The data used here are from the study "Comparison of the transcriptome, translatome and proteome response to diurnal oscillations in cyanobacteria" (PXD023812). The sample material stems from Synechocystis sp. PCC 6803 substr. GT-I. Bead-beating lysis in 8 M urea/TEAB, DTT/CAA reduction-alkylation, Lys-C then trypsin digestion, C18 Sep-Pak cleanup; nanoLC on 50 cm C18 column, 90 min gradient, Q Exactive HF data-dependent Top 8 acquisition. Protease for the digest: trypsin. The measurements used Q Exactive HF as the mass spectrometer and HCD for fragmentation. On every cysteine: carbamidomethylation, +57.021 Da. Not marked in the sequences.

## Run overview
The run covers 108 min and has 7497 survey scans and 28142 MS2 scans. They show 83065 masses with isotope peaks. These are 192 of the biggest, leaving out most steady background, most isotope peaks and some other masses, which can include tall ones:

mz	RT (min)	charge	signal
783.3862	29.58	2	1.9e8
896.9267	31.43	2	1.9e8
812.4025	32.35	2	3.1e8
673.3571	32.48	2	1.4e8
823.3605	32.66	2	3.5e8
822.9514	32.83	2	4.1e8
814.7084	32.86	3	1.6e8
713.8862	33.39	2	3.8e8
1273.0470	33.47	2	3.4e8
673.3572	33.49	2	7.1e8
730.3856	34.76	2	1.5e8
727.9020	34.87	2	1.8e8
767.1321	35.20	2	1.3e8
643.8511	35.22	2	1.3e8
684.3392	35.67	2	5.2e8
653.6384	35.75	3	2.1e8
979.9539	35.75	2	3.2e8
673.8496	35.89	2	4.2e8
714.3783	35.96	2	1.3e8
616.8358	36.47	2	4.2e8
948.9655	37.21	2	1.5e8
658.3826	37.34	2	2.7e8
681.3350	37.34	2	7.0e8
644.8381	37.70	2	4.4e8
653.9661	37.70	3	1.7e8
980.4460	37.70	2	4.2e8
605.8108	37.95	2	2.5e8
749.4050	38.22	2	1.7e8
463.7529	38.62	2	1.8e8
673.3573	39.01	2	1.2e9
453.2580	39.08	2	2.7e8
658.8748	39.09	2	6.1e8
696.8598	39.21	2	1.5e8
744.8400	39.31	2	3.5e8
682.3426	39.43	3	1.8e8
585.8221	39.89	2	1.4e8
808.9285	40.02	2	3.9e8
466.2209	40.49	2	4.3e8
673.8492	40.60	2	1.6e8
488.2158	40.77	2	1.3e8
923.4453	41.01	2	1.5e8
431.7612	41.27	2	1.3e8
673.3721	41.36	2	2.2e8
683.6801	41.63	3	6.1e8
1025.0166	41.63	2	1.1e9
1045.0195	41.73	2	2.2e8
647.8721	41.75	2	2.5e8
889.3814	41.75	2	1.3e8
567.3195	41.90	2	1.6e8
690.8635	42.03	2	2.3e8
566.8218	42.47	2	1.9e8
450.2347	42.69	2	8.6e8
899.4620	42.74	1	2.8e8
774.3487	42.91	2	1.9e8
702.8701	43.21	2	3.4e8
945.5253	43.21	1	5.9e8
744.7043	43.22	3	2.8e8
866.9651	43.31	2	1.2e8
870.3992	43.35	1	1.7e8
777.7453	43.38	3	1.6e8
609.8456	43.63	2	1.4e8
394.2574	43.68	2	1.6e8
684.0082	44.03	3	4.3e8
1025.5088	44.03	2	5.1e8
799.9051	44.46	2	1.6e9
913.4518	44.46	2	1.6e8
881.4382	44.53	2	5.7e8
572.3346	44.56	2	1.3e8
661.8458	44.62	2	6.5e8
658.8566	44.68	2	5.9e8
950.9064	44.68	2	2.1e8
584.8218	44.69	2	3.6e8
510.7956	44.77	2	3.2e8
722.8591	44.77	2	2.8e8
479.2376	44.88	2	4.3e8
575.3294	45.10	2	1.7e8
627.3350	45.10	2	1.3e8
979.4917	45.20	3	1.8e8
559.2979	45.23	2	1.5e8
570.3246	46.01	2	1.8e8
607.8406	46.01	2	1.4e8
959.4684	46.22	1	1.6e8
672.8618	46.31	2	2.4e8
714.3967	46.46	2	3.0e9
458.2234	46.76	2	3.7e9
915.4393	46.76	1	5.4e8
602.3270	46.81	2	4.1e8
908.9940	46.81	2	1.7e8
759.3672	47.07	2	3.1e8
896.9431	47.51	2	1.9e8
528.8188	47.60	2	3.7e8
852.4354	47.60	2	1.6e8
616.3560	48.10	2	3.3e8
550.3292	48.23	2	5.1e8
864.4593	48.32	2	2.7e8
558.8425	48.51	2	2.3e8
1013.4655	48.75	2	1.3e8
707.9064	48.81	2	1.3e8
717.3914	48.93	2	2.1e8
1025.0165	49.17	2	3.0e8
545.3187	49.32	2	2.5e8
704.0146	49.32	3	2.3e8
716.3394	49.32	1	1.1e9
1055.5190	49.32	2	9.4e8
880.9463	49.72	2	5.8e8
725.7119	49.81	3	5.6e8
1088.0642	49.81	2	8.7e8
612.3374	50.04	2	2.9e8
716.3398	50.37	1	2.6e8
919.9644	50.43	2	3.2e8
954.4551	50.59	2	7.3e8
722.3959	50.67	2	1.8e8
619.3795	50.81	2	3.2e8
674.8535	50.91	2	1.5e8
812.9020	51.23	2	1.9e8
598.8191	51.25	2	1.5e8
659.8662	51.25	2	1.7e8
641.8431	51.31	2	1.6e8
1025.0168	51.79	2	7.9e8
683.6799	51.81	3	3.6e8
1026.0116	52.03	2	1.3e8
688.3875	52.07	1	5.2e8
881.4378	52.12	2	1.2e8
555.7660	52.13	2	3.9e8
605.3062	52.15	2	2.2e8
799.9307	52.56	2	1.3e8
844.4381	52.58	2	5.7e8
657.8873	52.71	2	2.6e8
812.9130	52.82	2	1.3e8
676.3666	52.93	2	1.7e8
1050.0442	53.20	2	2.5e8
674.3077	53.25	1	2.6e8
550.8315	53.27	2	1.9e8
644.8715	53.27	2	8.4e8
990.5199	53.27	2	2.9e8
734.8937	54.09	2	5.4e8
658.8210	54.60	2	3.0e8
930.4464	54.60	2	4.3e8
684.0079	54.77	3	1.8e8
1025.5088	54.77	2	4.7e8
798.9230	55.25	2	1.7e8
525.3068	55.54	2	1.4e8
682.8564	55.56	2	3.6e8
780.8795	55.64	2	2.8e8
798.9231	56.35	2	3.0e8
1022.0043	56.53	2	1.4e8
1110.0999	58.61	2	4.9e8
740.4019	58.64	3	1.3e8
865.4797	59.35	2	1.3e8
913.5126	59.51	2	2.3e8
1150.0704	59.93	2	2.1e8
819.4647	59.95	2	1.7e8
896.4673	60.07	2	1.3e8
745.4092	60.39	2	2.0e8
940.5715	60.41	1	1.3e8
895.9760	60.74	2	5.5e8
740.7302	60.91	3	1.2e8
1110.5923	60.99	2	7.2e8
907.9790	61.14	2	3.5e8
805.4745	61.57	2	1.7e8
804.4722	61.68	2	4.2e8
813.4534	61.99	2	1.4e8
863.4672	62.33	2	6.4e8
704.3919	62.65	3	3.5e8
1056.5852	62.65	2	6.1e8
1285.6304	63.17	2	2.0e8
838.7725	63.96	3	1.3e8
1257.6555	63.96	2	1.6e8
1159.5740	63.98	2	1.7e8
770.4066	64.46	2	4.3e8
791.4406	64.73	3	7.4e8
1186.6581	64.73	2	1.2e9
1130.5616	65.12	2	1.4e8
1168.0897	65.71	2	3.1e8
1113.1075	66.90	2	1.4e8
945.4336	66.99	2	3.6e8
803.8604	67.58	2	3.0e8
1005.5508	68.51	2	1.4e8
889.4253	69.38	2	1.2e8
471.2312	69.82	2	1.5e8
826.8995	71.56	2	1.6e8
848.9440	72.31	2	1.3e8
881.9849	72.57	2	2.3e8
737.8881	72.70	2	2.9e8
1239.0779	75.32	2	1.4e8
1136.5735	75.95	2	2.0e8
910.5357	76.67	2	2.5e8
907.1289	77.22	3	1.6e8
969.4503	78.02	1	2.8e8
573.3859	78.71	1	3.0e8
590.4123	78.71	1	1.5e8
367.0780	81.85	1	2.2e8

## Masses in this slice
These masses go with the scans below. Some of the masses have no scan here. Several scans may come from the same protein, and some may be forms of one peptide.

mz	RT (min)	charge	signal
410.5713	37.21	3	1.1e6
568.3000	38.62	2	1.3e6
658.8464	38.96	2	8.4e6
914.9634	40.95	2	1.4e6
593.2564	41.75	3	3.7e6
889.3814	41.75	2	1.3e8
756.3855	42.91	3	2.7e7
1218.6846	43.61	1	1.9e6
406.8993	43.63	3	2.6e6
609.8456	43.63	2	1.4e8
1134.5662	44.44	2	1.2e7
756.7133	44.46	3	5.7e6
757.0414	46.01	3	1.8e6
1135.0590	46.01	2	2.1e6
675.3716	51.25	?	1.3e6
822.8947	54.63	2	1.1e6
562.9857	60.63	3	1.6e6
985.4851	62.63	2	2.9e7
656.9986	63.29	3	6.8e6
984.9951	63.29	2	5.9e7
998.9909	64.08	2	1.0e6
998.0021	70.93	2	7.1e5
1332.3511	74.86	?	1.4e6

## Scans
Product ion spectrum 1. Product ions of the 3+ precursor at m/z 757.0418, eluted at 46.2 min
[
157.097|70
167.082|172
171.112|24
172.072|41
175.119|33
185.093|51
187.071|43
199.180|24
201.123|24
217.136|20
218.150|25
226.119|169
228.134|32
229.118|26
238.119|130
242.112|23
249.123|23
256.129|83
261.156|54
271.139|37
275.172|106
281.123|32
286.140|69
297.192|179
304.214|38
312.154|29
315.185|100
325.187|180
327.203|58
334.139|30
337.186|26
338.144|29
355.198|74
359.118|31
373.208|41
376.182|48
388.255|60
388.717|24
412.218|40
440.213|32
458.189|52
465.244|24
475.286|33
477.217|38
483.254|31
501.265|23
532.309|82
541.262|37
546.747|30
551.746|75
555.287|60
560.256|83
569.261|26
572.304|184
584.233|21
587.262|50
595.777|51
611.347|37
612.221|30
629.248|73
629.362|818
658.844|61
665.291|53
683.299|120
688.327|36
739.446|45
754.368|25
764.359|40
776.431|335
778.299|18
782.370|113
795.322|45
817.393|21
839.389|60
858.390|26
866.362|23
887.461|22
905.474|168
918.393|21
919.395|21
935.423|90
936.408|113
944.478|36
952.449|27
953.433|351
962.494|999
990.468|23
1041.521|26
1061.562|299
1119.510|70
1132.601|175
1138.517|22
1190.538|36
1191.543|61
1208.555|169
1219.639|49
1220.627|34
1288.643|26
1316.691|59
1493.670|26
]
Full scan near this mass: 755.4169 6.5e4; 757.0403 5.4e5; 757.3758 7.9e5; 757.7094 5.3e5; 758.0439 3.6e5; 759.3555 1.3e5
Ions assigned: 218.150 (y(2)), 275.172 (y(3)), 388.255 (y(4)), 475.286 (y(5)), 532.309 (y(6)), 629.362 (y(7)), 315.185 (y(7)(2+)), 776.431 (y(8)), 388.717 (y(8)(2+)), 905.474 (y(9)), 962.494 (y(10)), 1061.562 (y(11)), 1132.601 (y(12)), 1219.639 (y(13)), 1316.691 (y(14)), 658.844 (y(14)(2+)), 226.119 (b(3)), 325.187 (b(4)), 440.213 (b(5)), 683.299 (b(7)), 782.370 (b(8)), 839.389 (b(9)), 953.433 (b(10)), 1208.555 (b(13)), 201.123 (y(2)-NH3), 611.347 (y(7)-H2O), 887.461 (y(9)-H2O), 944.478 (y(10)-H2O), 665.291 (b(7)-H2O), 764.359 (b(8)-H2O), 935.423 (b(10)-H2O), 936.408 (b(10)-NH3), 1119.510 (b(12)-H2O), 1190.538 (b(13)-H2O), 297.192 (a(4)), 412.218 (a(5)), 157.097 (internal VG), 167.082 (internal PS-H2O), 171.112 (internal AV), 172.072 (internal GN), 185.093 (internal PS), 187.071 (internal GE), 228.134 (internal QV), 238.119 (internal PSA-H2O), 242.112 (internal PGS), 256.129 (internal PSA), 271.139 (internal VGN), 286.140 (internal AVN[+0.9840]), 334.139 (internal GEF), 355.198 (internal PSAV), 359.118 (internal N[+0.9840]N[+0.9840]Q), 458.189 (internal VN[+0.9840]N[+0.9840]Q), 483.254 (internal PGSLGA), 541.262 (internal PSAVGE)
Candidate: GPAVN[+0.9840]N[+0.9840]QVGNPSAVGEFPGSLGAK
Probability correct: 0.75
Also possible: GPAVN[+0.9840]NQ[+0.9840]VGNPSAVGEFPGSLGAK 0.20
From: Phycobiliprotein ApcE (apcE, Q55544)

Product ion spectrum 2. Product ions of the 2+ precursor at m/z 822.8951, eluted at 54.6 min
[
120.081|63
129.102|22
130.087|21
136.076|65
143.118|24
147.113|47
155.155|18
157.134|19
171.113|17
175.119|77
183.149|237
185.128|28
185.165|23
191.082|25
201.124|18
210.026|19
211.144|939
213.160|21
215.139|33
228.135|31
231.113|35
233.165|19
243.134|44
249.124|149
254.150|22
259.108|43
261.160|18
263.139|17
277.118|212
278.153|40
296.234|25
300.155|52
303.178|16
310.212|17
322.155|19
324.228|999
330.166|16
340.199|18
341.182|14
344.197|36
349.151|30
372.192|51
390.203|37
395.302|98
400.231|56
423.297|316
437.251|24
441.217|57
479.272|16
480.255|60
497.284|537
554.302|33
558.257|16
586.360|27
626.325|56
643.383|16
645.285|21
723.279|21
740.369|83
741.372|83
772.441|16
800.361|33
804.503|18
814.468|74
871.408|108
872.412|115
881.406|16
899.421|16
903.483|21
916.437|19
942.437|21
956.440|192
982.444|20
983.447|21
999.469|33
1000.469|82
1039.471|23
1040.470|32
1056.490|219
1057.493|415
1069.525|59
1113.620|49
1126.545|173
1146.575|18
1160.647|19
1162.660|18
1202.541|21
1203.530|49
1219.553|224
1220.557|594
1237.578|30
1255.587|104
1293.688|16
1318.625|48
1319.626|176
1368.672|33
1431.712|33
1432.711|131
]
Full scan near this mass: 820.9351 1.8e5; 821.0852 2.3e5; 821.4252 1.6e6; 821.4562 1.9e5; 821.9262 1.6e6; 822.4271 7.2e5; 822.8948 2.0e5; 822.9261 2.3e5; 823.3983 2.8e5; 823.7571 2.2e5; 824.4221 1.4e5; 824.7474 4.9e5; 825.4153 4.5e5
Ions assigned: 147.113 (y(1)), 278.153 (y(2)), 441.217 (y(3)), 554.302 (y(4)), 899.421 (y(7)), 956.440 (y(8)), 1069.525 (y(9)), 1126.545 (y(10)), 1255.587 (y(11)), 1368.672 (y(12)), 277.118 (b(2)), 390.203 (b(3)), 129.102 (y(1)-H2O), 130.087 (y(1)-NH3), 881.406 (y(7)-H2O), 1237.578 (y(11)-H2O), 259.108 (b(2)-H2O), 372.192 (b(3)-H2O), 558.257 (b(5)-H2O), 249.124 (a(2)), 120.081 (immonium F), 136.076 (immonium Y)
Candidate: EFIEGLGTS[+27.9949]ELYMK
Probability correct: 0.55
Also possible: EFIEGLGT[+27.9949]SELYMK 0.35
From: Phycobiliprotein ApcE (apcE, Q55544)

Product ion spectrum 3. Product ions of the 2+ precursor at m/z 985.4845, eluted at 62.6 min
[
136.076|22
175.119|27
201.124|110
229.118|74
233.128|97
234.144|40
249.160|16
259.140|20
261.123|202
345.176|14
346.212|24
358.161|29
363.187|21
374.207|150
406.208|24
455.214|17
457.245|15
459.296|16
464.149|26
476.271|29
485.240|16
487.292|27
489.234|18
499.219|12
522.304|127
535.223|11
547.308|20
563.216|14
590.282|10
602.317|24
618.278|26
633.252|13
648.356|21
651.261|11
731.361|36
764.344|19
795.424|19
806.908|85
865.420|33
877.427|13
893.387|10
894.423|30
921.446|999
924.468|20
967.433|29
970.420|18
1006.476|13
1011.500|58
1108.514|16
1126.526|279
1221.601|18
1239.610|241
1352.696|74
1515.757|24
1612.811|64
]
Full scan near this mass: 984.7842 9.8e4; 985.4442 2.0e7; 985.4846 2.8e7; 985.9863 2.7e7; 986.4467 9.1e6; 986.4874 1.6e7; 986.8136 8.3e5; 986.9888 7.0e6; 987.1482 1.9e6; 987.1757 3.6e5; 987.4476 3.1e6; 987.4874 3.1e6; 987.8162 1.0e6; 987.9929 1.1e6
Ions assigned: 234.144 (y(2)), 363.187 (y(3)), 476.271 (y(4)), 547.308 (y(5)), 648.356 (y(6)), 795.424 (y(7)), 924.468 (y(8)), 1011.500 (y(9)), 1126.526 (y(10)), 1239.610 (y(11)), 1352.696 (y(12)), 1515.757 (y(13)), 1612.811 (y(14)), 806.908 (y(14)(2+)), 229.118 (b(2)), 358.161 (b(3)), 455.214 (b(4)), 618.278 (b(5)), 731.361 (b(6)), 345.176 (y(3)-H2O), 1108.514 (y(10)-H2O), 1221.601 (y(11)-H2O), 201.124 (a(2)), 590.282 (a(5)), 374.207 (internal PYI), 487.292 (internal PYII), 602.317 (internal PYIIN[+0.9840]), 136.076 (immonium Y)
Candidate: DLEPYIIN[+0.9840]SEFTALESK
Probability correct: 0.99
From: Phycobiliprotein ApcE (apcE, Q55544)

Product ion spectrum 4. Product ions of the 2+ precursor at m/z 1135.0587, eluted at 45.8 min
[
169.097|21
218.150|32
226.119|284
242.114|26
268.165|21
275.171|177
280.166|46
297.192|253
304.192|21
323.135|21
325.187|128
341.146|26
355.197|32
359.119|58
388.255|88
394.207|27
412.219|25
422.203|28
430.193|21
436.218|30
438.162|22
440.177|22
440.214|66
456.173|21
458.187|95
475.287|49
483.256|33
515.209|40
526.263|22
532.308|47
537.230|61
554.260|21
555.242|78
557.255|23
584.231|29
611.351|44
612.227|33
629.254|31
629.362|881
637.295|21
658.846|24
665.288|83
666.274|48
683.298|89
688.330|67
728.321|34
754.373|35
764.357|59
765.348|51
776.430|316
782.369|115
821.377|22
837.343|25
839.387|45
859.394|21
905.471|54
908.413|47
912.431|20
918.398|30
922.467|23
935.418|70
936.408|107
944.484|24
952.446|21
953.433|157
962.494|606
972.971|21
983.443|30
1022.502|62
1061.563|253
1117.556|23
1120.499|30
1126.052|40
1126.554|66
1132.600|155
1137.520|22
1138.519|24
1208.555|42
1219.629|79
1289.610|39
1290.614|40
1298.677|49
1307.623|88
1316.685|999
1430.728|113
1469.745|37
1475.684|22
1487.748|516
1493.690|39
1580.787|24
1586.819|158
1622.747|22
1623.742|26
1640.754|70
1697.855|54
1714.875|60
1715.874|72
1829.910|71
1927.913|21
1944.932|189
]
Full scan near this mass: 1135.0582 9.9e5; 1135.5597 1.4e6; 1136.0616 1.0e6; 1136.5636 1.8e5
Ions assigned: 218.150 (y(2)), 275.171 (y(3)), 388.255 (y(4)), 475.287 (y(5)), 532.308 (y(6)), 629.362 (y(7)), 776.430 (y(8)), 905.471 (y(9)), 962.494 (y(10)), 1061.563 (y(11)), 1132.600 (y(12)), 1219.629 (y(13)), 1316.685 (y(14)), 658.846 (y(14)(2+)), 1430.728 (y(15)), 1487.748 (y(16)), 1586.819 (y(17)), 1714.875 (y(18)), 1829.910 (y(19)), 1944.932 (y(20)), 972.971 (y(20)(2+)), 1022.502 (y(21)(2+)), 226.119 (b(3)), 325.187 (b(4)), 440.214 (b(5)), 555.242 (b(6)), 683.298 (b(7)), 782.369 (b(8)), 839.387 (b(9)), 953.433 (b(10)), 1137.520 (b(12)), 1208.555 (b(13)), 1307.623 (b(14)), 1493.690 (b(16)), 1640.754 (b(17)), 611.351 (y(7)-H2O), 944.484 (y(10)-H2O), 1298.677 (y(14)-H2O), 1469.745 (y(16)-H2O), 1697.855 (y(18)-NH3), 1927.913 (y(20)-NH3), 422.203 (b(5)-H2O), 537.230 (b(6)-H2O), 665.288 (b(7)-H2O), 666.274 (b(7)-NH3), 764.357 (b(8)-H2O), 765.348 (b(8)-NH3), 821.377 (b(9)-H2O), 935.418 (b(10)-H2O), 936.408 (b(10)-NH3), 1120.499 (b(12)-NH3), 1289.610 (b(14)-H2O), 1475.684 (b(16)-H2O), 1622.747 (b(17)-H2O), 1623.742 (b(17)-NH3), 297.192 (a(4)), 412.219 (a(5)), 754.373 (a(8)), 1126.052 (parent-H2O(2+)), 1126.554 (parent-NH3(2+)), 169.097 (internal PA), 242.114 (internal PGS), 268.165 (internal PAV), 355.197 (internal PSAV), 359.119 (internal N[+0.9840]N[+0.9840]Q), 458.187 (internal VN[+0.9840]N[+0.9840]Q), 483.256 (internal PGSLGA), 1138.519 (b(12)+i), 1290.614 (b(14)-H2O+i), 1715.874 (y(18)+i)
Candidate: GPAVN[+0.9840]N[+0.9840]QVGNPSAVGEFPGSLGAK
Probability correct: 0.98
From: Phycobiliprotein ApcE (apcE, Q55544)

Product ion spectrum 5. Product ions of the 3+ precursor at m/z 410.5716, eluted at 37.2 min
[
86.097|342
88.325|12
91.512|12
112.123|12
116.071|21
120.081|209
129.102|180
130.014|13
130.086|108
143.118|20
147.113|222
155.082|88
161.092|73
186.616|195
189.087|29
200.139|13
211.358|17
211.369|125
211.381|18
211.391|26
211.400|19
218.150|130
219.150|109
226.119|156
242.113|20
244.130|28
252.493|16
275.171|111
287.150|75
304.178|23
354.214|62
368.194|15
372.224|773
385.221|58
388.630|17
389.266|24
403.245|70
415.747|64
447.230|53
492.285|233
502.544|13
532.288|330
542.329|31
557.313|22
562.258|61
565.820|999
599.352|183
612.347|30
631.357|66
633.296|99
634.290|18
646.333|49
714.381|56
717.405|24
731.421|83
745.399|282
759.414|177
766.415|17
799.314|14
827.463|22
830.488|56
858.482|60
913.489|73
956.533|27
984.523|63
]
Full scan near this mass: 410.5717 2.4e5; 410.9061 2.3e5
Ions assigned: 147.113 (y(1)), 218.150 (y(2)), 275.171 (y(3)), 372.224 (y(4)), 186.616 (y(4)(2+)), 542.329 (y(6)), 599.352 (y(7)), 714.381 (y(8)), 827.463 (y(9)), 492.285 (y(10)(2+)), 565.820 (y(11)(2+)), 403.245 (b(3)), 631.357 (b(5)), 745.399 (b(7)), 858.482 (b(8)), 129.102 (y(1)-H2O), 130.086 (y(1)-NH3), 200.139 (y(2)-H2O), 354.214 (y(4)-H2O), 219.150 (a(2)), 717.405 (a(7)), 830.488 (a(8)), 155.082 (internal PG), 226.119 (internal PGA), 304.178 (internal FR), 385.221 (internal RLN[+0.9840]), 532.288 (internal FRLN[+0.9840]), 86.097 (immonium L/I), 120.081 (immonium F)
Candidate: VFRLN[+0.9840]GGLPGAK
Probability correct: 0.99
From: Phycobiliprotein ApcE (apcE, Q55544)

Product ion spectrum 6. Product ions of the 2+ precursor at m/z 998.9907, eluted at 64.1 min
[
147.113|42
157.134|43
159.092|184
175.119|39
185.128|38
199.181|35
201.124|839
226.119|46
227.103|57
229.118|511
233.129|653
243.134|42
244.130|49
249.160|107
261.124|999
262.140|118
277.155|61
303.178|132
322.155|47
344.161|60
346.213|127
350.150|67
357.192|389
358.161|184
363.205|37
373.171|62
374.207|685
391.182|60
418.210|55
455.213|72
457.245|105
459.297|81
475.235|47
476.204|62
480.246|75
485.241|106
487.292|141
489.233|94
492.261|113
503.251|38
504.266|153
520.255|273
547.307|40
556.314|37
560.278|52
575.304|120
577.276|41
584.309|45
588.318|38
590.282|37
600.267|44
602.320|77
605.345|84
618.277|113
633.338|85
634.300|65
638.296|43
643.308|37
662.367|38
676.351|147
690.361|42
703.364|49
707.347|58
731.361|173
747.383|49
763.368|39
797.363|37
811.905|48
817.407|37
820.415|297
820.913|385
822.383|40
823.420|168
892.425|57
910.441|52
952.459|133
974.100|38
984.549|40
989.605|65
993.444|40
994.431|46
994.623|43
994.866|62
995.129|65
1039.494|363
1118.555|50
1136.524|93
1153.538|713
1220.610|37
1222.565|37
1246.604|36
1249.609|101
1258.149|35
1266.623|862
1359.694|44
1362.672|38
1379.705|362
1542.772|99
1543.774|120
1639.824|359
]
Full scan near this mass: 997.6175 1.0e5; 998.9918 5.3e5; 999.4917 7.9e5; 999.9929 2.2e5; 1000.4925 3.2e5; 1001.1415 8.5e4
Relative to scan 3, this peptide measures about 27.01 Da heavier. Shared peaks include scan 3's b(2), b(3), b(4), b(5) and b(6). Shifted by that mass: that scan's y(10) to 1153.538, y(11) to 1266.623, y(12) to 1379.705, y(13) to 1542.772, y(14) to 1639.824.
Ions assigned: 147.113 (y(1)), 262.140 (y(2)), 391.182 (y(3)), 504.266 (y(4)), 575.304 (y(5)), 676.351 (y(6)), 823.420 (y(7)), 952.459 (y(8)), 1039.494 (y(9)), 520.255 (y(9)(2+)), 1153.538 (y(10)), 577.276 (y(10)(2+)), 1266.623 (y(11)), 1379.705 (y(12)), 690.361 (y(12)(2+)), 1542.772 (y(13)), 1639.824 (y(14)), 820.415 (y(14)(2+)), 229.118 (b(2)), 358.161 (b(3)), 455.213 (b(4)), 618.277 (b(5)), 731.361 (b(6)), 244.130 (y(2)-H2O), 373.171 (y(3)-H2O), 1362.672 (y(12)-NH3), 763.368 (y(13)-NH3(2+)), 811.905 (y(14)-NH3(2+)), 600.267 (b(5)-H2O), 201.124 (a(2)), 590.282 (a(5)), 703.364 (a(6)), 157.134 (internal AL-CO), 185.128 (internal AL), 227.103 (internal EP), 233.129 (internal PY-CO), 243.134 (internal LE), 249.160 (internal YI-CO), 261.124 (internal PY), 277.155 (internal YI), 374.207 (internal PYI), 487.292 (internal PYII), 503.251 (internal LEPY), 820.913 (y(14)(2+)+i), 1543.774 (y(13)+i)
Candidate: DLEPYIINSEFTALES[+27.9949]K
Probability correct: 0.90
From: Phycobiliprotein ApcE (apcE, Q55544)

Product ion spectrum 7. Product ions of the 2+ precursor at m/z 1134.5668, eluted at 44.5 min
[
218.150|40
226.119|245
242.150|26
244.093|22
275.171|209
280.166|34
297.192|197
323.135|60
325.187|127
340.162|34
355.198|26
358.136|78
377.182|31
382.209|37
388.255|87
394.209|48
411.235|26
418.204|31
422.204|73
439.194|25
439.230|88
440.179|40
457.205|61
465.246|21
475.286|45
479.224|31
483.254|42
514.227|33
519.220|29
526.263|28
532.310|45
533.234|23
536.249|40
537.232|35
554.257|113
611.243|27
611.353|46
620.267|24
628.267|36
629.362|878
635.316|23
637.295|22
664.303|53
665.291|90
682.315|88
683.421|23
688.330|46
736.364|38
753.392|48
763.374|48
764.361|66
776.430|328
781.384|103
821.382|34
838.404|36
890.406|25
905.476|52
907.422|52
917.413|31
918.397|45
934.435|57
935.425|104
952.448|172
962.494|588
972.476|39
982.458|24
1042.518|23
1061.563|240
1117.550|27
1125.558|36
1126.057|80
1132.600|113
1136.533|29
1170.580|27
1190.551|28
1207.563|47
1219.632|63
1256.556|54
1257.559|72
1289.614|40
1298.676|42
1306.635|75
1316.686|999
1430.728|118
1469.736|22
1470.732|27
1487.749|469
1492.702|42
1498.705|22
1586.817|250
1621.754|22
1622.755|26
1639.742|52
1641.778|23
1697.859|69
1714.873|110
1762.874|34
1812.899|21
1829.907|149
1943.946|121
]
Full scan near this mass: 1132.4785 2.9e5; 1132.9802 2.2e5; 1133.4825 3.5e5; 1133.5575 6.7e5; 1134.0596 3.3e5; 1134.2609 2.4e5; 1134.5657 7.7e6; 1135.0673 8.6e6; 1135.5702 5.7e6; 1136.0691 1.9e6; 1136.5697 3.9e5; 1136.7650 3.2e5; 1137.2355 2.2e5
Against scan 4, the neutral mass is about 0.98 Da lighter. Shared peaks include scan 4's y(12), y(13), y(14), y(15), y(16), y(17), y(18) and y(19). Moved by the same mass: scan 4's b(5) to 439.230, b(6) to 554.257, b(7) to 682.315, b(8) to 781.384, b(9) to 838.404.
Ions assigned: 218.150 (y(2)), 275.171 (y(3)), 388.255 (y(4)), 475.286 (y(5)), 532.310 (y(6)), 629.362 (y(7)), 776.430 (y(8)), 905.476 (y(9)), 962.494 (y(10)), 1061.563 (y(11)), 1132.600 (y(12)), 1219.632 (y(13)), 1316.686 (y(14)), 1430.728 (y(15)), 1487.749 (y(16)), 1586.817 (y(17)), 1714.873 (y(18)), 1829.907 (y(19)), 1943.946 (y(20)), 972.476 (y(20)(2+)), 226.119 (b(3)), 325.187 (b(4)), 439.230 (b(5)), 554.257 (b(6)), 682.315 (b(7)), 781.384 (b(8)), 838.404 (b(9)), 952.448 (b(10)), 1136.533 (b(12)), 1207.563 (b(13)), 1306.635 (b(14)), 1492.702 (b(16)), 611.353 (y(7)-H2O), 1298.676 (y(14)-H2O), 1469.736 (y(16)-H2O), 1470.732 (y(16)-NH3), 1697.859 (y(18)-NH3), 422.204 (b(5)-NH3), 536.249 (b(6)-H2O), 537.232 (b(6)-NH3), 664.303 (b(7)-H2O), 665.291 (b(7)-NH3), 763.374 (b(8)-H2O), 764.361 (b(8)-NH3), 821.382 (b(9)-NH3), 934.435 (b(10)-H2O), 935.425 (b(10)-NH3), 1190.551 (b(13)-NH3), 1289.614 (b(14)-NH3), 1621.754 (b(17)-H2O), 1622.755 (b(17)-NH3), 297.192 (a(4)), 411.235 (a(5)), 526.263 (a(6)), 753.392 (a(8)), 1125.558 (parent-H2O(2+)), 1126.057 (parent-NH3(2+)), 242.150 (internal LGA), 244.093 (internal N[+0.9840]Q), 355.198 (internal PSAV), 358.136 (internal NN[+0.9840]Q), 382.209 (internal PAVN), 457.205 (internal VNN[+0.9840]Q), 483.254 (internal PGSLGA)
Candidate: GPAVNN[+0.9840]QVGNPSAVGEFPGSLGAK
Probability correct: 0.99
From: Phycobiliprotein ApcE (apcE, Q55544)

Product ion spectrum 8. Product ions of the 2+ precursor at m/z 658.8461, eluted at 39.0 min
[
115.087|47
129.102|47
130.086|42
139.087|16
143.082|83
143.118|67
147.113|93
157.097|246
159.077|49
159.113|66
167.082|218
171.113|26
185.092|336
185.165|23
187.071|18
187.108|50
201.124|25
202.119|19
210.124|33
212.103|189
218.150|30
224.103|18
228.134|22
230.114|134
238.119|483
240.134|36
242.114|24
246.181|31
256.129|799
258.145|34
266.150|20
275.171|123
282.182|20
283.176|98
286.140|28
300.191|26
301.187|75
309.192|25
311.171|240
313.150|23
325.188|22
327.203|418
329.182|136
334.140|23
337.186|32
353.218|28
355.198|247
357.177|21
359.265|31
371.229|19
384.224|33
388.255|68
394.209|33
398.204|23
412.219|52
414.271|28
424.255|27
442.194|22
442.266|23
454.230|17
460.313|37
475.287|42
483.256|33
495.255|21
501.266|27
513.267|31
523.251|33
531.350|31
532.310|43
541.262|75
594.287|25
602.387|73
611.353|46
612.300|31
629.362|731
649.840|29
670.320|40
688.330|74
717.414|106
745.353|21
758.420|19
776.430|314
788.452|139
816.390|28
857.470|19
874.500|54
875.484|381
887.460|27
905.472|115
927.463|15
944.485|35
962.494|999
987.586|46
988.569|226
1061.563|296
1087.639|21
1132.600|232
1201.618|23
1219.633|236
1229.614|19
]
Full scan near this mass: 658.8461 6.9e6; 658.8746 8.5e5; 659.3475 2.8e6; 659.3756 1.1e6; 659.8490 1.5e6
Relative to scan 7, this peptide measures about 951.44 Da lighter. The peaks in common include scan 7's y(6), y(7), y(8), y(9), y(10), y(11), y(12) and y(13). Shifted by that mass: that scan's b(12) to 185.092 (b(2) here), b(13) to 256.129 (b(3) here), b(14) to 355.198 (b(4) here), b(16) to 541.262 (b(6) here).
Ions assigned: 147.113 (y(1)), 218.150 (y(2)), 275.171 (y(3)), 388.255 (y(4)), 475.287 (y(5)), 532.310 (y(6)), 629.362 (y(7)), 776.430 (y(8)), 905.472 (y(9)), 962.494 (y(10)), 1061.563 (y(11)), 1132.600 (y(12)), 1219.633 (y(13)), 185.092 (b(2)), 256.129 (b(3)), 355.198 (b(4)), 412.219 (b(5)), 541.262 (b(6)), 688.330 (b(7)), 129.102 (y(1)-H2O), 130.086 (y(1)-NH3), 201.124 (y(2)-NH3), 258.145 (y(3)-NH3), 371.229 (y(4)-NH3), 611.353 (y(7)-H2O), 758.420 (y(8)-H2O), 887.460 (y(9)-H2O), 944.485 (y(10)-H2O), 1201.618 (y(13)-H2O), 167.082 (b(2)-H2O), 238.119 (b(3)-H2O), 337.186 (b(4)-H2O), 394.209 (b(5)-H2O), 523.251 (b(6)-H2O), 670.320 (b(7)-H2O), 157.097 (a(2)), 228.134 (a(3)), 327.203 (a(4)), 384.224 (a(5)), 513.267 (a(6)), 649.840 (parent-H2O(2+)), 143.118 (internal AV-CO), 159.077 (internal SA), 171.113 (internal AV), 187.071 (internal GE), 224.103 (internal PGS-H2O), 242.114 (internal PGS), 286.140 (internal VGE), 329.182 (internal SLGA), 334.140 (internal GEF), 357.177 (internal AVGE), 483.256 (internal PGSLGA)
Candidate: PSAVGEFPGSLGAK
Probability correct: 0.99
From: Phycobiliprotein ApcE (apcE, Q55544)

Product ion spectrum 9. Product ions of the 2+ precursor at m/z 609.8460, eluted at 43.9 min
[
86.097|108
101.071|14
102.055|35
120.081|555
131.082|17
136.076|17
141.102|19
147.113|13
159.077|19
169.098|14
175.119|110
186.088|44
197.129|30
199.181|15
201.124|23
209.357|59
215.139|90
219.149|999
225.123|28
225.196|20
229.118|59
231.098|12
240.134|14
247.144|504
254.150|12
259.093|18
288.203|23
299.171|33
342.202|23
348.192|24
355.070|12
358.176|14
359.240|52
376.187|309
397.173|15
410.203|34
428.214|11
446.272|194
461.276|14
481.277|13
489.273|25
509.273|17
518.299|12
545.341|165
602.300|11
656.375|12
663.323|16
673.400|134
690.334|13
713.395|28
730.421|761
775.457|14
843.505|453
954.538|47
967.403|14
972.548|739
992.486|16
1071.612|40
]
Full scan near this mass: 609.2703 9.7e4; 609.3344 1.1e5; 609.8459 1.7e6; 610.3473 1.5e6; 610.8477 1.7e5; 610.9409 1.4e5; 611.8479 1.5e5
Ions assigned: 175.119 (y(1)), 288.203 (y(2)), 359.240 (y(3)), 446.272 (y(4)), 545.341 (y(5)), 673.400 (y(6)), 730.421 (y(7)), 843.505 (y(8)), 972.548 (y(9)), 1071.612 (y(10)), 247.144 (b(2)), 376.187 (b(3)), 489.273 (b(4)), 656.375 (y(6)-NH3), 713.395 (y(7)-NH3), 954.538 (y(9)-H2O), 358.176 (b(3)-H2O), 219.149 (a(2)), 348.192 (a(3)), 461.276 (a(4)), 131.082 (internal SA-CO), 159.077 (internal SA), 186.088 (internal GQ), 201.124 (internal VE-CO), 229.118 (internal VE), 299.171 (internal LGQ), 342.202 (internal VEL), 428.214 (internal ELGQ), 86.097 (immonium L/I), 101.071 (immonium Q), 102.055 (immonium E), 120.081 (immonium F)
Candidate: FVELGQVSAIR
Probability correct: 0.99
From: Phycobiliprotein ApcE (apcE, Q55544)

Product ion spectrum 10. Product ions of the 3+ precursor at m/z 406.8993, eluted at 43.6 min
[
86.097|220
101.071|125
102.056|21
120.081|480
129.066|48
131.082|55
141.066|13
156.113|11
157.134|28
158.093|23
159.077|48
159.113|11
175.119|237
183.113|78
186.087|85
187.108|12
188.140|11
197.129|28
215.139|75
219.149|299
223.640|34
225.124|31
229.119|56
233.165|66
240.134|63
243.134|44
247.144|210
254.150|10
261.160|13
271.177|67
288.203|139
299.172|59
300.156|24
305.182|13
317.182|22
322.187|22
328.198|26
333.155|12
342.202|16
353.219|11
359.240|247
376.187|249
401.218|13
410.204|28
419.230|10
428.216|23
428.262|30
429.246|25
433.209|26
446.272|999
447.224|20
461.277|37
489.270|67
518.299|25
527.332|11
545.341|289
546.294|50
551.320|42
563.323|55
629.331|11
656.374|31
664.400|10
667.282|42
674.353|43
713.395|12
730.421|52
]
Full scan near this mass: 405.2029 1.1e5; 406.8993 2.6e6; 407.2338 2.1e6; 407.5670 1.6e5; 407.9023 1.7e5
Same neutral mass as scan 9, in a different charge state and at about the same time. The peaks in common include scan 9's b(3), b(4), y(1), y(2), y(3), y(4), y(5) and y(7).
Ions assigned: 175.119 (y(1)), 288.203 (y(2)), 359.240 (y(3)), 446.272 (y(4)), 223.640 (y(4)(2+)), 545.341 (y(5)), 730.421 (y(7)), 247.144 (b(2)), 376.187 (b(3)), 489.270 (b(4)), 546.294 (b(5)), 674.353 (b(6)), 158.093 (y(1)-NH3), 271.177 (y(2)-NH3), 428.262 (y(4)-H2O), 429.246 (y(4)-NH3), 527.332 (y(5)-H2O), 656.374 (y(6)-NH3), 328.198 (y(6)-H2O(2+)), 713.395 (y(7)-NH3), 219.149 (a(2)), 461.277 (a(4)), 518.299 (a(5)), 131.082 (internal SA-CO), 141.066 (internal SA-H2O), 159.077 (internal SA), 159.113 (internal VS-CO), 186.087 (internal GQ), 187.108 (internal VS), 215.139 (internal EL-CO), 225.124 (internal EL-H2O), 229.119 (internal VE), 243.134 (internal EL), 299.172 (internal LGQ), 300.156 (internal ELG), 342.202 (internal VEL), 428.216 (internal ELGQ), 86.097 (immonium L/I), 101.071 (immonium Q), 102.056 (immonium E), 120.081 (immonium F)
Candidate: FVELGQVSAIR
Probability correct: 0.99
From: Phycobiliprotein ApcE (apcE, Q55544)

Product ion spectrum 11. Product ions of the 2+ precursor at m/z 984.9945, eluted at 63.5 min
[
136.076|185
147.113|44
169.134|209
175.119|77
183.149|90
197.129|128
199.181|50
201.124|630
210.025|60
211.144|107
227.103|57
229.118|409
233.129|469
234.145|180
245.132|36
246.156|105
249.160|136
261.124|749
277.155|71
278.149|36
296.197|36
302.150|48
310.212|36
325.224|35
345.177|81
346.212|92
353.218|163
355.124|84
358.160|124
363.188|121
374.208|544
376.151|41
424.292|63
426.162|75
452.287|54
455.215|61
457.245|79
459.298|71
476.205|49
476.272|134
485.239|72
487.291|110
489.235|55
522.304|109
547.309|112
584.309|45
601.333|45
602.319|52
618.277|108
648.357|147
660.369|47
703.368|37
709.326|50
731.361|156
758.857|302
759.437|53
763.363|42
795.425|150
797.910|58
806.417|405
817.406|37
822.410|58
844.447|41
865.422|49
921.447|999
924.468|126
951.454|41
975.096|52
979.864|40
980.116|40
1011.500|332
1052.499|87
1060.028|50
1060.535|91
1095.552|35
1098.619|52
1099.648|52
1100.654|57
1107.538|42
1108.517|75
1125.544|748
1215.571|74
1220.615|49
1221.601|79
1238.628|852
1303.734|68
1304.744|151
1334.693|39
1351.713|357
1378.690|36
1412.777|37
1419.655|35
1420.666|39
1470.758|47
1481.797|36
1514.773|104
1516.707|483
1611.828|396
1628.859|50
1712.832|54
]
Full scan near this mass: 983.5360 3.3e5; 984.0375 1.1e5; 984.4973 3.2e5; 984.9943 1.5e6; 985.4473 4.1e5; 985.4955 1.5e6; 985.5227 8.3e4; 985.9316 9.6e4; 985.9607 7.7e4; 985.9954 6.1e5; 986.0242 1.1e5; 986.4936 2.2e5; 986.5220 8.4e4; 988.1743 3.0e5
Relative to scan 3, this peptide measures about 0.98 Da lighter. The peaks in common include that scan's y(2), y(3), y(4), y(5), y(6), y(7), y(8) and y(9). Moved by the same mass: that scan's y(10) to 1125.544, y(11) to 1238.628, y(12) to 1351.713, y(13) to 1514.773, y(14) to 1611.828.
Ions assigned: 147.113 (y(1)), 234.145 (y(2)), 363.188 (y(3)), 476.272 (y(4)), 547.309 (y(5)), 648.357 (y(6)), 795.425 (y(7)), 924.468 (y(8)), 1011.500 (y(9)), 1125.544 (y(10)), 1238.628 (y(11)), 1351.713 (y(12)), 1514.773 (y(13)), 1611.828 (y(14)), 806.417 (y(14)(2+)), 229.118 (b(2)), 358.160 (b(3)), 455.215 (b(4)), 618.277 (b(5)), 731.361 (b(6)), 844.447 (b(7)), 345.177 (y(3)-H2O), 1107.538 (y(10)-H2O), 1108.517 (y(10)-NH3), 1220.615 (y(11)-H2O), 1221.601 (y(11)-NH3), 1334.693 (y(12)-NH3), 797.910 (y(14)-NH3(2+)), 201.124 (a(2)), 703.368 (a(6)), 227.103 (internal EP), 233.129 (internal PY-CO), 249.160 (internal YI-CO), 261.124 (internal PY), 277.155 (internal YI), 374.208 (internal PYI), 487.291 (internal PYII), 601.333 (internal PYIIN), 136.076 (immonium Y)
Candidate: DLEPYIINSEFTALESK
Probability correct: 0.99
From: Phycobiliprotein ApcE (apcE, Q55544)
Likely interfering peptide: VGVPVPGFYTELFNSDAR/2 at m/z 984.50, with 175.119 (y(1)), 246.156 (y(2)), 353.218 (b(4)), 452.287 (b(5)), 709.326 (y(6)), 822.410 (y(7)), 951.454 (y(8)), 1052.499 (y(9)), 1215.571 (y(10)), 1419.655 (y(12)), 1516.707 (y(13)), 1712.832 (y(15))

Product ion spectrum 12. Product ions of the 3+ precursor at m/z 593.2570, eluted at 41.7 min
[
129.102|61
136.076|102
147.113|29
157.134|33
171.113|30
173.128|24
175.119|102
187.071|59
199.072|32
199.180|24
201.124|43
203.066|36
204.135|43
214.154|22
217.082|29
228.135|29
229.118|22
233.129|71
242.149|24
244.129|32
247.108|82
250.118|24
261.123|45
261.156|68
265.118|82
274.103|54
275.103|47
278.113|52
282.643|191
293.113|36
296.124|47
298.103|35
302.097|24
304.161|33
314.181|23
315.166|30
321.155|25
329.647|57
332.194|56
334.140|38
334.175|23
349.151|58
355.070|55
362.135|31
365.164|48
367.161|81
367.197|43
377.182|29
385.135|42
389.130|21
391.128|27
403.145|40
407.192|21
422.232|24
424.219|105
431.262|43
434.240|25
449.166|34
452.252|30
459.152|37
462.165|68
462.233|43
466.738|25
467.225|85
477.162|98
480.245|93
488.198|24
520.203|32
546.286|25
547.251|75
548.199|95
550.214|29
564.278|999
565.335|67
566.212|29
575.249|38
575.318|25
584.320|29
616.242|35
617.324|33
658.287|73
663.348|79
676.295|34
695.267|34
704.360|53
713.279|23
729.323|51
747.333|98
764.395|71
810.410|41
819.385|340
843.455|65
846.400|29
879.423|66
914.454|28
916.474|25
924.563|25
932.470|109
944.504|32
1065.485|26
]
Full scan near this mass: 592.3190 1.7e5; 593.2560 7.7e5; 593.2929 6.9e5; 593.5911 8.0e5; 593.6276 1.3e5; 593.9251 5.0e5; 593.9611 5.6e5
Ions assigned: 175.119 (y(1)), 304.161 (y(2)), 467.225 (y(3)), 564.278 (y(4)), 282.643 (y(4)(2+)), 663.348 (y(5)), 764.395 (y(6)), 879.423 (y(7)), 1065.485 (y(9)), 293.113 (b(2)), 566.212 (b(5)), 713.279 (b(6)), 547.251 (y(4)-NH3), 275.103 (b(2)-H2O), 362.135 (b(3)-H2O), 477.162 (b(4)-H2O), 548.199 (b(5)-H2O), 695.267 (b(6)-H2O), 265.118 (a(2)), 274.103 (internal SDA), 302.097 (internal GED), 334.140 (internal DAF), 403.145 (internal GEDT), 449.166 (internal FGED), 136.076 (immonium Y)
Candidate: EYSDAFGEDTVPYER
Probability correct: 0.99
From: Phycobiliprotein ApcE (apcE, Q55544)

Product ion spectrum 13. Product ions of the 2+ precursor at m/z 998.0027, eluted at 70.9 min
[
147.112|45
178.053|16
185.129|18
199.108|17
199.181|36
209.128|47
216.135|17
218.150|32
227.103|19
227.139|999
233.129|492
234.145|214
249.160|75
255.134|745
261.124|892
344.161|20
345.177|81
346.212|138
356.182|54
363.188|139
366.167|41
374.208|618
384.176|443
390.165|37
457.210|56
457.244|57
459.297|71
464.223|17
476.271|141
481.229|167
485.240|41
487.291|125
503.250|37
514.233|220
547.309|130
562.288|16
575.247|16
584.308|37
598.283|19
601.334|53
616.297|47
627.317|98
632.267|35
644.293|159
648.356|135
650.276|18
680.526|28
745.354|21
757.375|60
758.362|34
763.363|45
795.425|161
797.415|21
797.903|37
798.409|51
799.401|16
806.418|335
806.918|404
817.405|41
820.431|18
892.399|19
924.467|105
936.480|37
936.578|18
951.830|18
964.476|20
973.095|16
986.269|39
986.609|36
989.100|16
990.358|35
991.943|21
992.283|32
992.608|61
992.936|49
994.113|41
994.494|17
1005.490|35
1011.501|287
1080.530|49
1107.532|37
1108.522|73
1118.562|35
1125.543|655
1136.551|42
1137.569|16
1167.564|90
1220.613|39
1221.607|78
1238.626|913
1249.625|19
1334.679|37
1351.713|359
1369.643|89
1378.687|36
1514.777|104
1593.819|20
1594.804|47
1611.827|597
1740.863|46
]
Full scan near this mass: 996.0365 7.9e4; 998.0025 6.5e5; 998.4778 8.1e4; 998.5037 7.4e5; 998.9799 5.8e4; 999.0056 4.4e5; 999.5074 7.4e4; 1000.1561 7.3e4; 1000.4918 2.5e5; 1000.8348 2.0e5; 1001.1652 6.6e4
Against scan 11, this peptide measures about 26.02 Da heavier. Recurring here: that scan's y(8), y(9), y(10), y(11), y(12), y(13), y(14) and y(14)(2+). Shifted by that mass: scan 11's b(2) to 255.134, b(3) to 384.176, b(4) to 481.229, b(5) to 644.293, b(6) to 757.375.
Ions assigned: 147.112 (y(1)), 234.145 (y(2)), 363.188 (y(3)), 476.271 (y(4)), 547.309 (y(5)), 648.356 (y(6)), 795.425 (y(7)), 924.467 (y(8)), 1011.501 (y(9)), 1125.543 (y(10)), 1238.626 (y(11)), 1351.713 (y(12)), 1514.777 (y(13)), 1611.827 (y(14)), 806.418 (y(14)(2+)), 1740.863 (y(15)), 255.134 (b(2)), 384.176 (b(3)), 481.229 (b(4)), 644.293 (b(5)), 757.375 (b(6)), 216.135 (y(2)-H2O), 345.177 (y(3)-H2O), 1107.532 (y(10)-H2O), 1108.522 (y(10)-NH3), 1220.613 (y(11)-H2O), 1221.607 (y(11)-NH3), 1334.679 (y(12)-NH3), 1593.819 (y(14)-H2O), 1594.804 (y(14)-NH3), 797.415 (y(14)-H2O(2+)), 797.903 (y(14)-NH3(2+)), 366.167 (b(3)-H2O), 227.139 (a(2)), 356.182 (a(3)), 616.297 (a(5)), 185.129 (internal AL), 199.108 (internal EP-CO), 227.103 (internal EP), 233.129 (internal PY-CO), 261.124 (internal PY), 374.208 (internal PYI), 390.165 (internal EPY), 487.291 (internal PYII), 503.250 (internal LEPY), 601.334 (internal PYIIN), 798.409 (y(14)-NH3(2+)+i), 806.918 (y(14)(2+)+i)
Candidate: [+26.0157]-DLEPYIINSEFTALESK
Probability correct: 0.90
From: Phycobiliprotein ApcE (apcE, Q55544)

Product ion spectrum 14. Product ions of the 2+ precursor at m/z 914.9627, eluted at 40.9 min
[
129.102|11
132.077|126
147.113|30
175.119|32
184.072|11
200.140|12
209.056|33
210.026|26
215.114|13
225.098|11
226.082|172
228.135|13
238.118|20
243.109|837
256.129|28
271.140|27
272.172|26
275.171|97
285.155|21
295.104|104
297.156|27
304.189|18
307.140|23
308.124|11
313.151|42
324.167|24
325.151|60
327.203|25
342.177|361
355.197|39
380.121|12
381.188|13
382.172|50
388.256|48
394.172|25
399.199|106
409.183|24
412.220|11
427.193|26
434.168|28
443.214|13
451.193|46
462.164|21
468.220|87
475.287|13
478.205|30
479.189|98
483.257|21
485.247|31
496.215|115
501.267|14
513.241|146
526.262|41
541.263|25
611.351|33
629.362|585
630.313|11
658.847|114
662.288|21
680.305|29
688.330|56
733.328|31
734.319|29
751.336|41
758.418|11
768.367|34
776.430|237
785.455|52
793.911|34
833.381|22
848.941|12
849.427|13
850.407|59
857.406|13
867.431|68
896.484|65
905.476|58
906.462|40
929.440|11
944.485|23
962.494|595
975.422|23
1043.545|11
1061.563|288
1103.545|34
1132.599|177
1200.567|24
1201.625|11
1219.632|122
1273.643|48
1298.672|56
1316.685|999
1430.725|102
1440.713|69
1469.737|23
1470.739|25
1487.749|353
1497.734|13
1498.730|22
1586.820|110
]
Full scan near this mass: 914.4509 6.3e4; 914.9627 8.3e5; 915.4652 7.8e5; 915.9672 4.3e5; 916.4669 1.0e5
Relative to scan 8, this peptide measures about 512.23 Da heavier. Shared peaks include that scan's y(5), y(7), y(8), y(9), y(10), y(11), y(12) and y(13). Moved by the same mass: scan 8's b(3) to 768.367 (b(8) here), b(4) to 867.431 (b(9) here), b(7) to 1200.567 (b(12) here).
Ions assigned: 147.113 (y(1)), 275.171 (y(3)), 388.256 (y(4)), 475.287 (y(5)), 629.362 (y(7)), 776.430 (y(8)), 905.476 (y(9)), 962.494 (y(10)), 1061.563 (y(11)), 1132.599 (y(12)), 1219.632 (y(13)), 1316.685 (y(14)), 658.847 (y(14)(2+)), 1430.725 (y(15)), 1487.749 (y(16)), 1586.820 (y(17)), 793.911 (y(17)(2+)), 243.109 (b(2)), 342.177 (b(3)), 399.199 (b(4)), 513.241 (b(5)), 768.367 (b(8)), 867.431 (b(9)), 1200.567 (b(12)), 129.102 (y(1)-H2O), 200.140 (y(2)-H2O), 611.351 (y(7)-H2O), 758.418 (y(8)-H2O), 944.485 (y(10)-H2O), 1043.545 (y(11)-H2O), 1201.625 (y(13)-H2O), 1298.672 (y(14)-H2O), 1469.737 (y(16)-H2O), 848.941 (y(18)-H2O(2+)), 225.098 (b(2)-H2O), 226.082 (b(2)-NH3), 324.167 (b(3)-H2O), 325.151 (b(3)-NH3), 381.188 (b(4)-H2O), 382.172 (b(4)-NH3), 496.215 (b(5)-NH3), 680.305 (b(7)-NH3), 751.336 (b(8)-NH3), 849.427 (b(9)-H2O), 850.407 (b(9)-NH3), 215.114 (a(2)), 485.247 (a(5)), 228.135 (internal QV), 238.118 (internal PSA-H2O), 256.129 (internal PSA), 271.140 (internal VGN), 285.155 (internal QVG), 355.197 (internal PSAV), 412.220 (internal PSAVG), 483.257 (internal PGSLGA), 541.263 (internal PSAVGE), 1470.739 (y(16)-H2O+i)
Candidate: NQVGNPSAVGEFPGSLGAK
Probability correct: 0.99
From: Phycobiliprotein ApcE (apcE, Q55544)

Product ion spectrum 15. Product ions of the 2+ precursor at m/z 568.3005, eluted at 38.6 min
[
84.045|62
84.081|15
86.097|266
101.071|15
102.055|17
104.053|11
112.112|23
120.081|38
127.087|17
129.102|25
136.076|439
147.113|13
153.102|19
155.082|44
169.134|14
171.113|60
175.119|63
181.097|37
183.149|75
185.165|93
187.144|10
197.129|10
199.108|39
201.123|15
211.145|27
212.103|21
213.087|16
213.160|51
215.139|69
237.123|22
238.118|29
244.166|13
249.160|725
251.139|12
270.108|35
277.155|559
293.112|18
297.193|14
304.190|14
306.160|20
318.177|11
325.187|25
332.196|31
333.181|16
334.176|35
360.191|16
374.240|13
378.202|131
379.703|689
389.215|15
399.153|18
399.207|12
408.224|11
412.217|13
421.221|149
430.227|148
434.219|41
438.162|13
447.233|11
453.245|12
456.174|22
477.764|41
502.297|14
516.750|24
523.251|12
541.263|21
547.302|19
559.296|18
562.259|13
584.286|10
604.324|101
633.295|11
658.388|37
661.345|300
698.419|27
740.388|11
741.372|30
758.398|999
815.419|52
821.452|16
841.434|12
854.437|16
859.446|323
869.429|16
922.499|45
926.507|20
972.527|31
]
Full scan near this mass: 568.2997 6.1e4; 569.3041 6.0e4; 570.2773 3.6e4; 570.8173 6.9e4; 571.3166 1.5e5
Ions assigned: 175.119 (y(1)), 306.160 (y(2)), 434.219 (y(3)), 547.302 (y(4)), 604.324 (y(5)), 661.345 (y(6)), 758.398 (y(7)), 379.703 (y(7)(2+)), 859.446 (y(8)), 430.227 (y(8)(2+)), 972.527 (y(9)), 277.155 (b(2)), 378.202 (b(3)), 741.372 (y(7)-NH3), 841.434 (y(8)-H2O), 421.221 (y(8)-H2O(2+)), 477.764 (y(9)-H2O(2+)), 360.191 (b(3)-H2O), 249.160 (a(2)), 559.296 (parent-H2O(2+)), 127.087 (internal PG-CO), 155.082 (internal PG), 171.113 (internal GL), 181.097 (internal TP-H2O), 187.144 (internal LT-CO), 197.129 (internal LT-H2O), 199.108 (internal TP), 212.103 (internal PGG), 215.139 (internal LT), 325.187 (internal PGGL), 453.245 (internal PGGLQ), 584.286 (internal PGGLQM), 84.045 (immonium Q-NH3), 86.097 (immonium L/I), 101.071 (immonium Q), 104.053 (immonium M), 136.076 (immonium Y)
Candidate: YLTPGGLQMR
Probability correct: 0.99
From: Phycobiliprotein ApcE (apcE, Q55544)

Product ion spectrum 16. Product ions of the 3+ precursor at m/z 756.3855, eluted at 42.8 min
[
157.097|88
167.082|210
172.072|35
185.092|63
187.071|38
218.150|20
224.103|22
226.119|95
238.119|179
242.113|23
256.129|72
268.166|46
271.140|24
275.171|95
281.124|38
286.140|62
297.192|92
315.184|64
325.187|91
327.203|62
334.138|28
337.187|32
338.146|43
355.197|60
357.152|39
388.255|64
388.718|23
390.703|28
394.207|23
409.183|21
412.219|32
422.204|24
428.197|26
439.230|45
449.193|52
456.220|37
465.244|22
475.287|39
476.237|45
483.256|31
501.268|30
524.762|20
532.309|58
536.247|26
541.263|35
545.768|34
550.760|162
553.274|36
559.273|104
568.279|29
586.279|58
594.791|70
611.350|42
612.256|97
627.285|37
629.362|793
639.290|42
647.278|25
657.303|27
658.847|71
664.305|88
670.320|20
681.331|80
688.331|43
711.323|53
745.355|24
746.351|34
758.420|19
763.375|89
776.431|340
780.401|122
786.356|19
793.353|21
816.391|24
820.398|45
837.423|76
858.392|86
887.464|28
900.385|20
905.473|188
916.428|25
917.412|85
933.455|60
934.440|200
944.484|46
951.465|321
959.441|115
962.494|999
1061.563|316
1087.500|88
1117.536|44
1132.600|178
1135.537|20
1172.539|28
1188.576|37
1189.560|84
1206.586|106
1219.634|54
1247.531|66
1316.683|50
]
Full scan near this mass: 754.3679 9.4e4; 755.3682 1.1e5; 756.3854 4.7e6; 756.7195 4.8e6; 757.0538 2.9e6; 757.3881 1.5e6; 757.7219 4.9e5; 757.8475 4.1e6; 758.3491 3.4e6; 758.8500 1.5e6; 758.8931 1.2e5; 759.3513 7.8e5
Against scan 7, this peptide measures about 0.98 Da lighter. Shared peaks include that scan's y(7), y(8), y(9), y(10), y(11), y(12), y(13) and y(14). Moved by the same mass: that scan's b(6) to 553.274, b(7) to 681.331, b(8) to 780.401, b(9) to 837.423, b(10) to 951.465.
Ions assigned: 218.150 (y(2)), 275.171 (y(3)), 388.255 (y(4)), 475.287 (y(5)), 532.309 (y(6)), 629.362 (y(7)), 315.184 (y(7)(2+)), 776.431 (y(8)), 388.718 (y(8)(2+)), 905.473 (y(9)), 962.494 (y(10)), 1061.563 (y(11)), 1132.600 (y(12)), 1219.634 (y(13)), 1316.683 (y(14)), 658.847 (y(14)(2+)), 226.119 (b(3)), 325.187 (b(4)), 439.230 (b(5)), 553.274 (b(6)), 681.331 (b(7)), 780.401 (b(8)), 837.423 (b(9)), 951.465 (b(10)), 1206.586 (b(13)), 611.350 (y(7)-H2O), 758.420 (y(8)-H2O), 887.464 (y(9)-H2O), 944.484 (y(10)-H2O), 422.204 (b(5)-NH3), 536.247 (b(6)-NH3), 664.305 (b(7)-NH3), 763.375 (b(8)-NH3), 820.398 (b(9)-NH3), 933.455 (b(10)-H2O), 934.440 (b(10)-NH3), 1117.536 (b(12)-H2O), 1188.576 (b(13)-H2O), 1189.560 (b(13)-NH3), 297.192 (a(4)), 157.097 (internal VG), 167.082 (internal PS-H2O), 172.072 (internal GN), 185.092 (internal PS), 187.071 (internal GE), 224.103 (internal PGS-H2O), 238.119 (internal PSA-H2O), 242.113 (internal PGS), 256.129 (internal PSA), 268.166 (internal PAV), 271.140 (internal VGN), 286.140 (internal VGE), 334.138 (internal GEF), 355.197 (internal PSAV), 357.152 (internal NNQ), 412.219 (internal PSAVG), 456.220 (internal VNNQ), 483.256 (internal PGSLGA), 541.263 (internal PSAVGE)
Candidate: GPAVNNQVGNPSAVGEFPGSLGAK
Probability correct: 0.99
From: Phycobiliprotein ApcE (apcE, Q55544)

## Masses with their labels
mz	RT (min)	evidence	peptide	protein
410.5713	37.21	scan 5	VFRLN[+0.9840]GGLPGAK	apcE
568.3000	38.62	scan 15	YLTPGGLQMR	apcE
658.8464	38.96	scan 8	PSAVGEFPGSLGAK	apcE
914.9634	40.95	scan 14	NQVGNPSAVGEFPGSLGAK	apcE
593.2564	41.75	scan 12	EYSDAFGEDTVPYER	apcE
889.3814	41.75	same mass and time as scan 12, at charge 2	EYSDAFGEDTVPYER	apcE
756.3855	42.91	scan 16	GPAVNNQVGNPSAVGEFPGSLGAK	apcE
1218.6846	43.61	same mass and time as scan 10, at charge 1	FVELGQVSAIR	apcE
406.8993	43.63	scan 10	FVELGQVSAIR	apcE
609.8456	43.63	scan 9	FVELGQVSAIR	apcE
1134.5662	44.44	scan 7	GPAVNN[+0.9840]QVGNPSAVGEFPGSLGAK	apcE
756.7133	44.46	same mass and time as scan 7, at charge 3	GPAVNN[+0.9840]QVGNPSAVGEFPGSLGAK	apcE
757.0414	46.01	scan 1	GPAVN[+0.9840]N[+0.9840]QVGNPSAVGEFPGSLGAK (site uncertain)	apcE
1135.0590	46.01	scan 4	GPAVN[+0.9840]N[+0.9840]QVGNPSAVGEFPGSLGAK	apcE
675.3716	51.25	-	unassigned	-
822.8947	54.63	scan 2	EFIEGLGTS[+27.9949]ELYMK (site uncertain)	apcE
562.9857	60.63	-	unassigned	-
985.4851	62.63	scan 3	DLEPYIIN[+0.9840]SEFTALESK	apcE
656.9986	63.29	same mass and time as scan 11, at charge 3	DLEPYIINSEFTALESK	apcE
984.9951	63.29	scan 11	DLEPYIINSEFTALESK	apcE
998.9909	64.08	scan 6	DLEPYIINSEFTALES[+27.9949]K	apcE
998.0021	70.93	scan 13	[+26.0157]-DLEPYIINSEFTALESK	apcE
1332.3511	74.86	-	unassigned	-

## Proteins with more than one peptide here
- Scans 1, 2, 3, 4, 5, 6, 7, 8, 9, 10, 11, 12, 13, 14, 15 and 16: 9 peptides of Phycobiliprotein ApcE (apcE, Q55544). These scans cover residues 488-523, 644-668, 691-701, 750-766 and 776-789 of its 896 residues.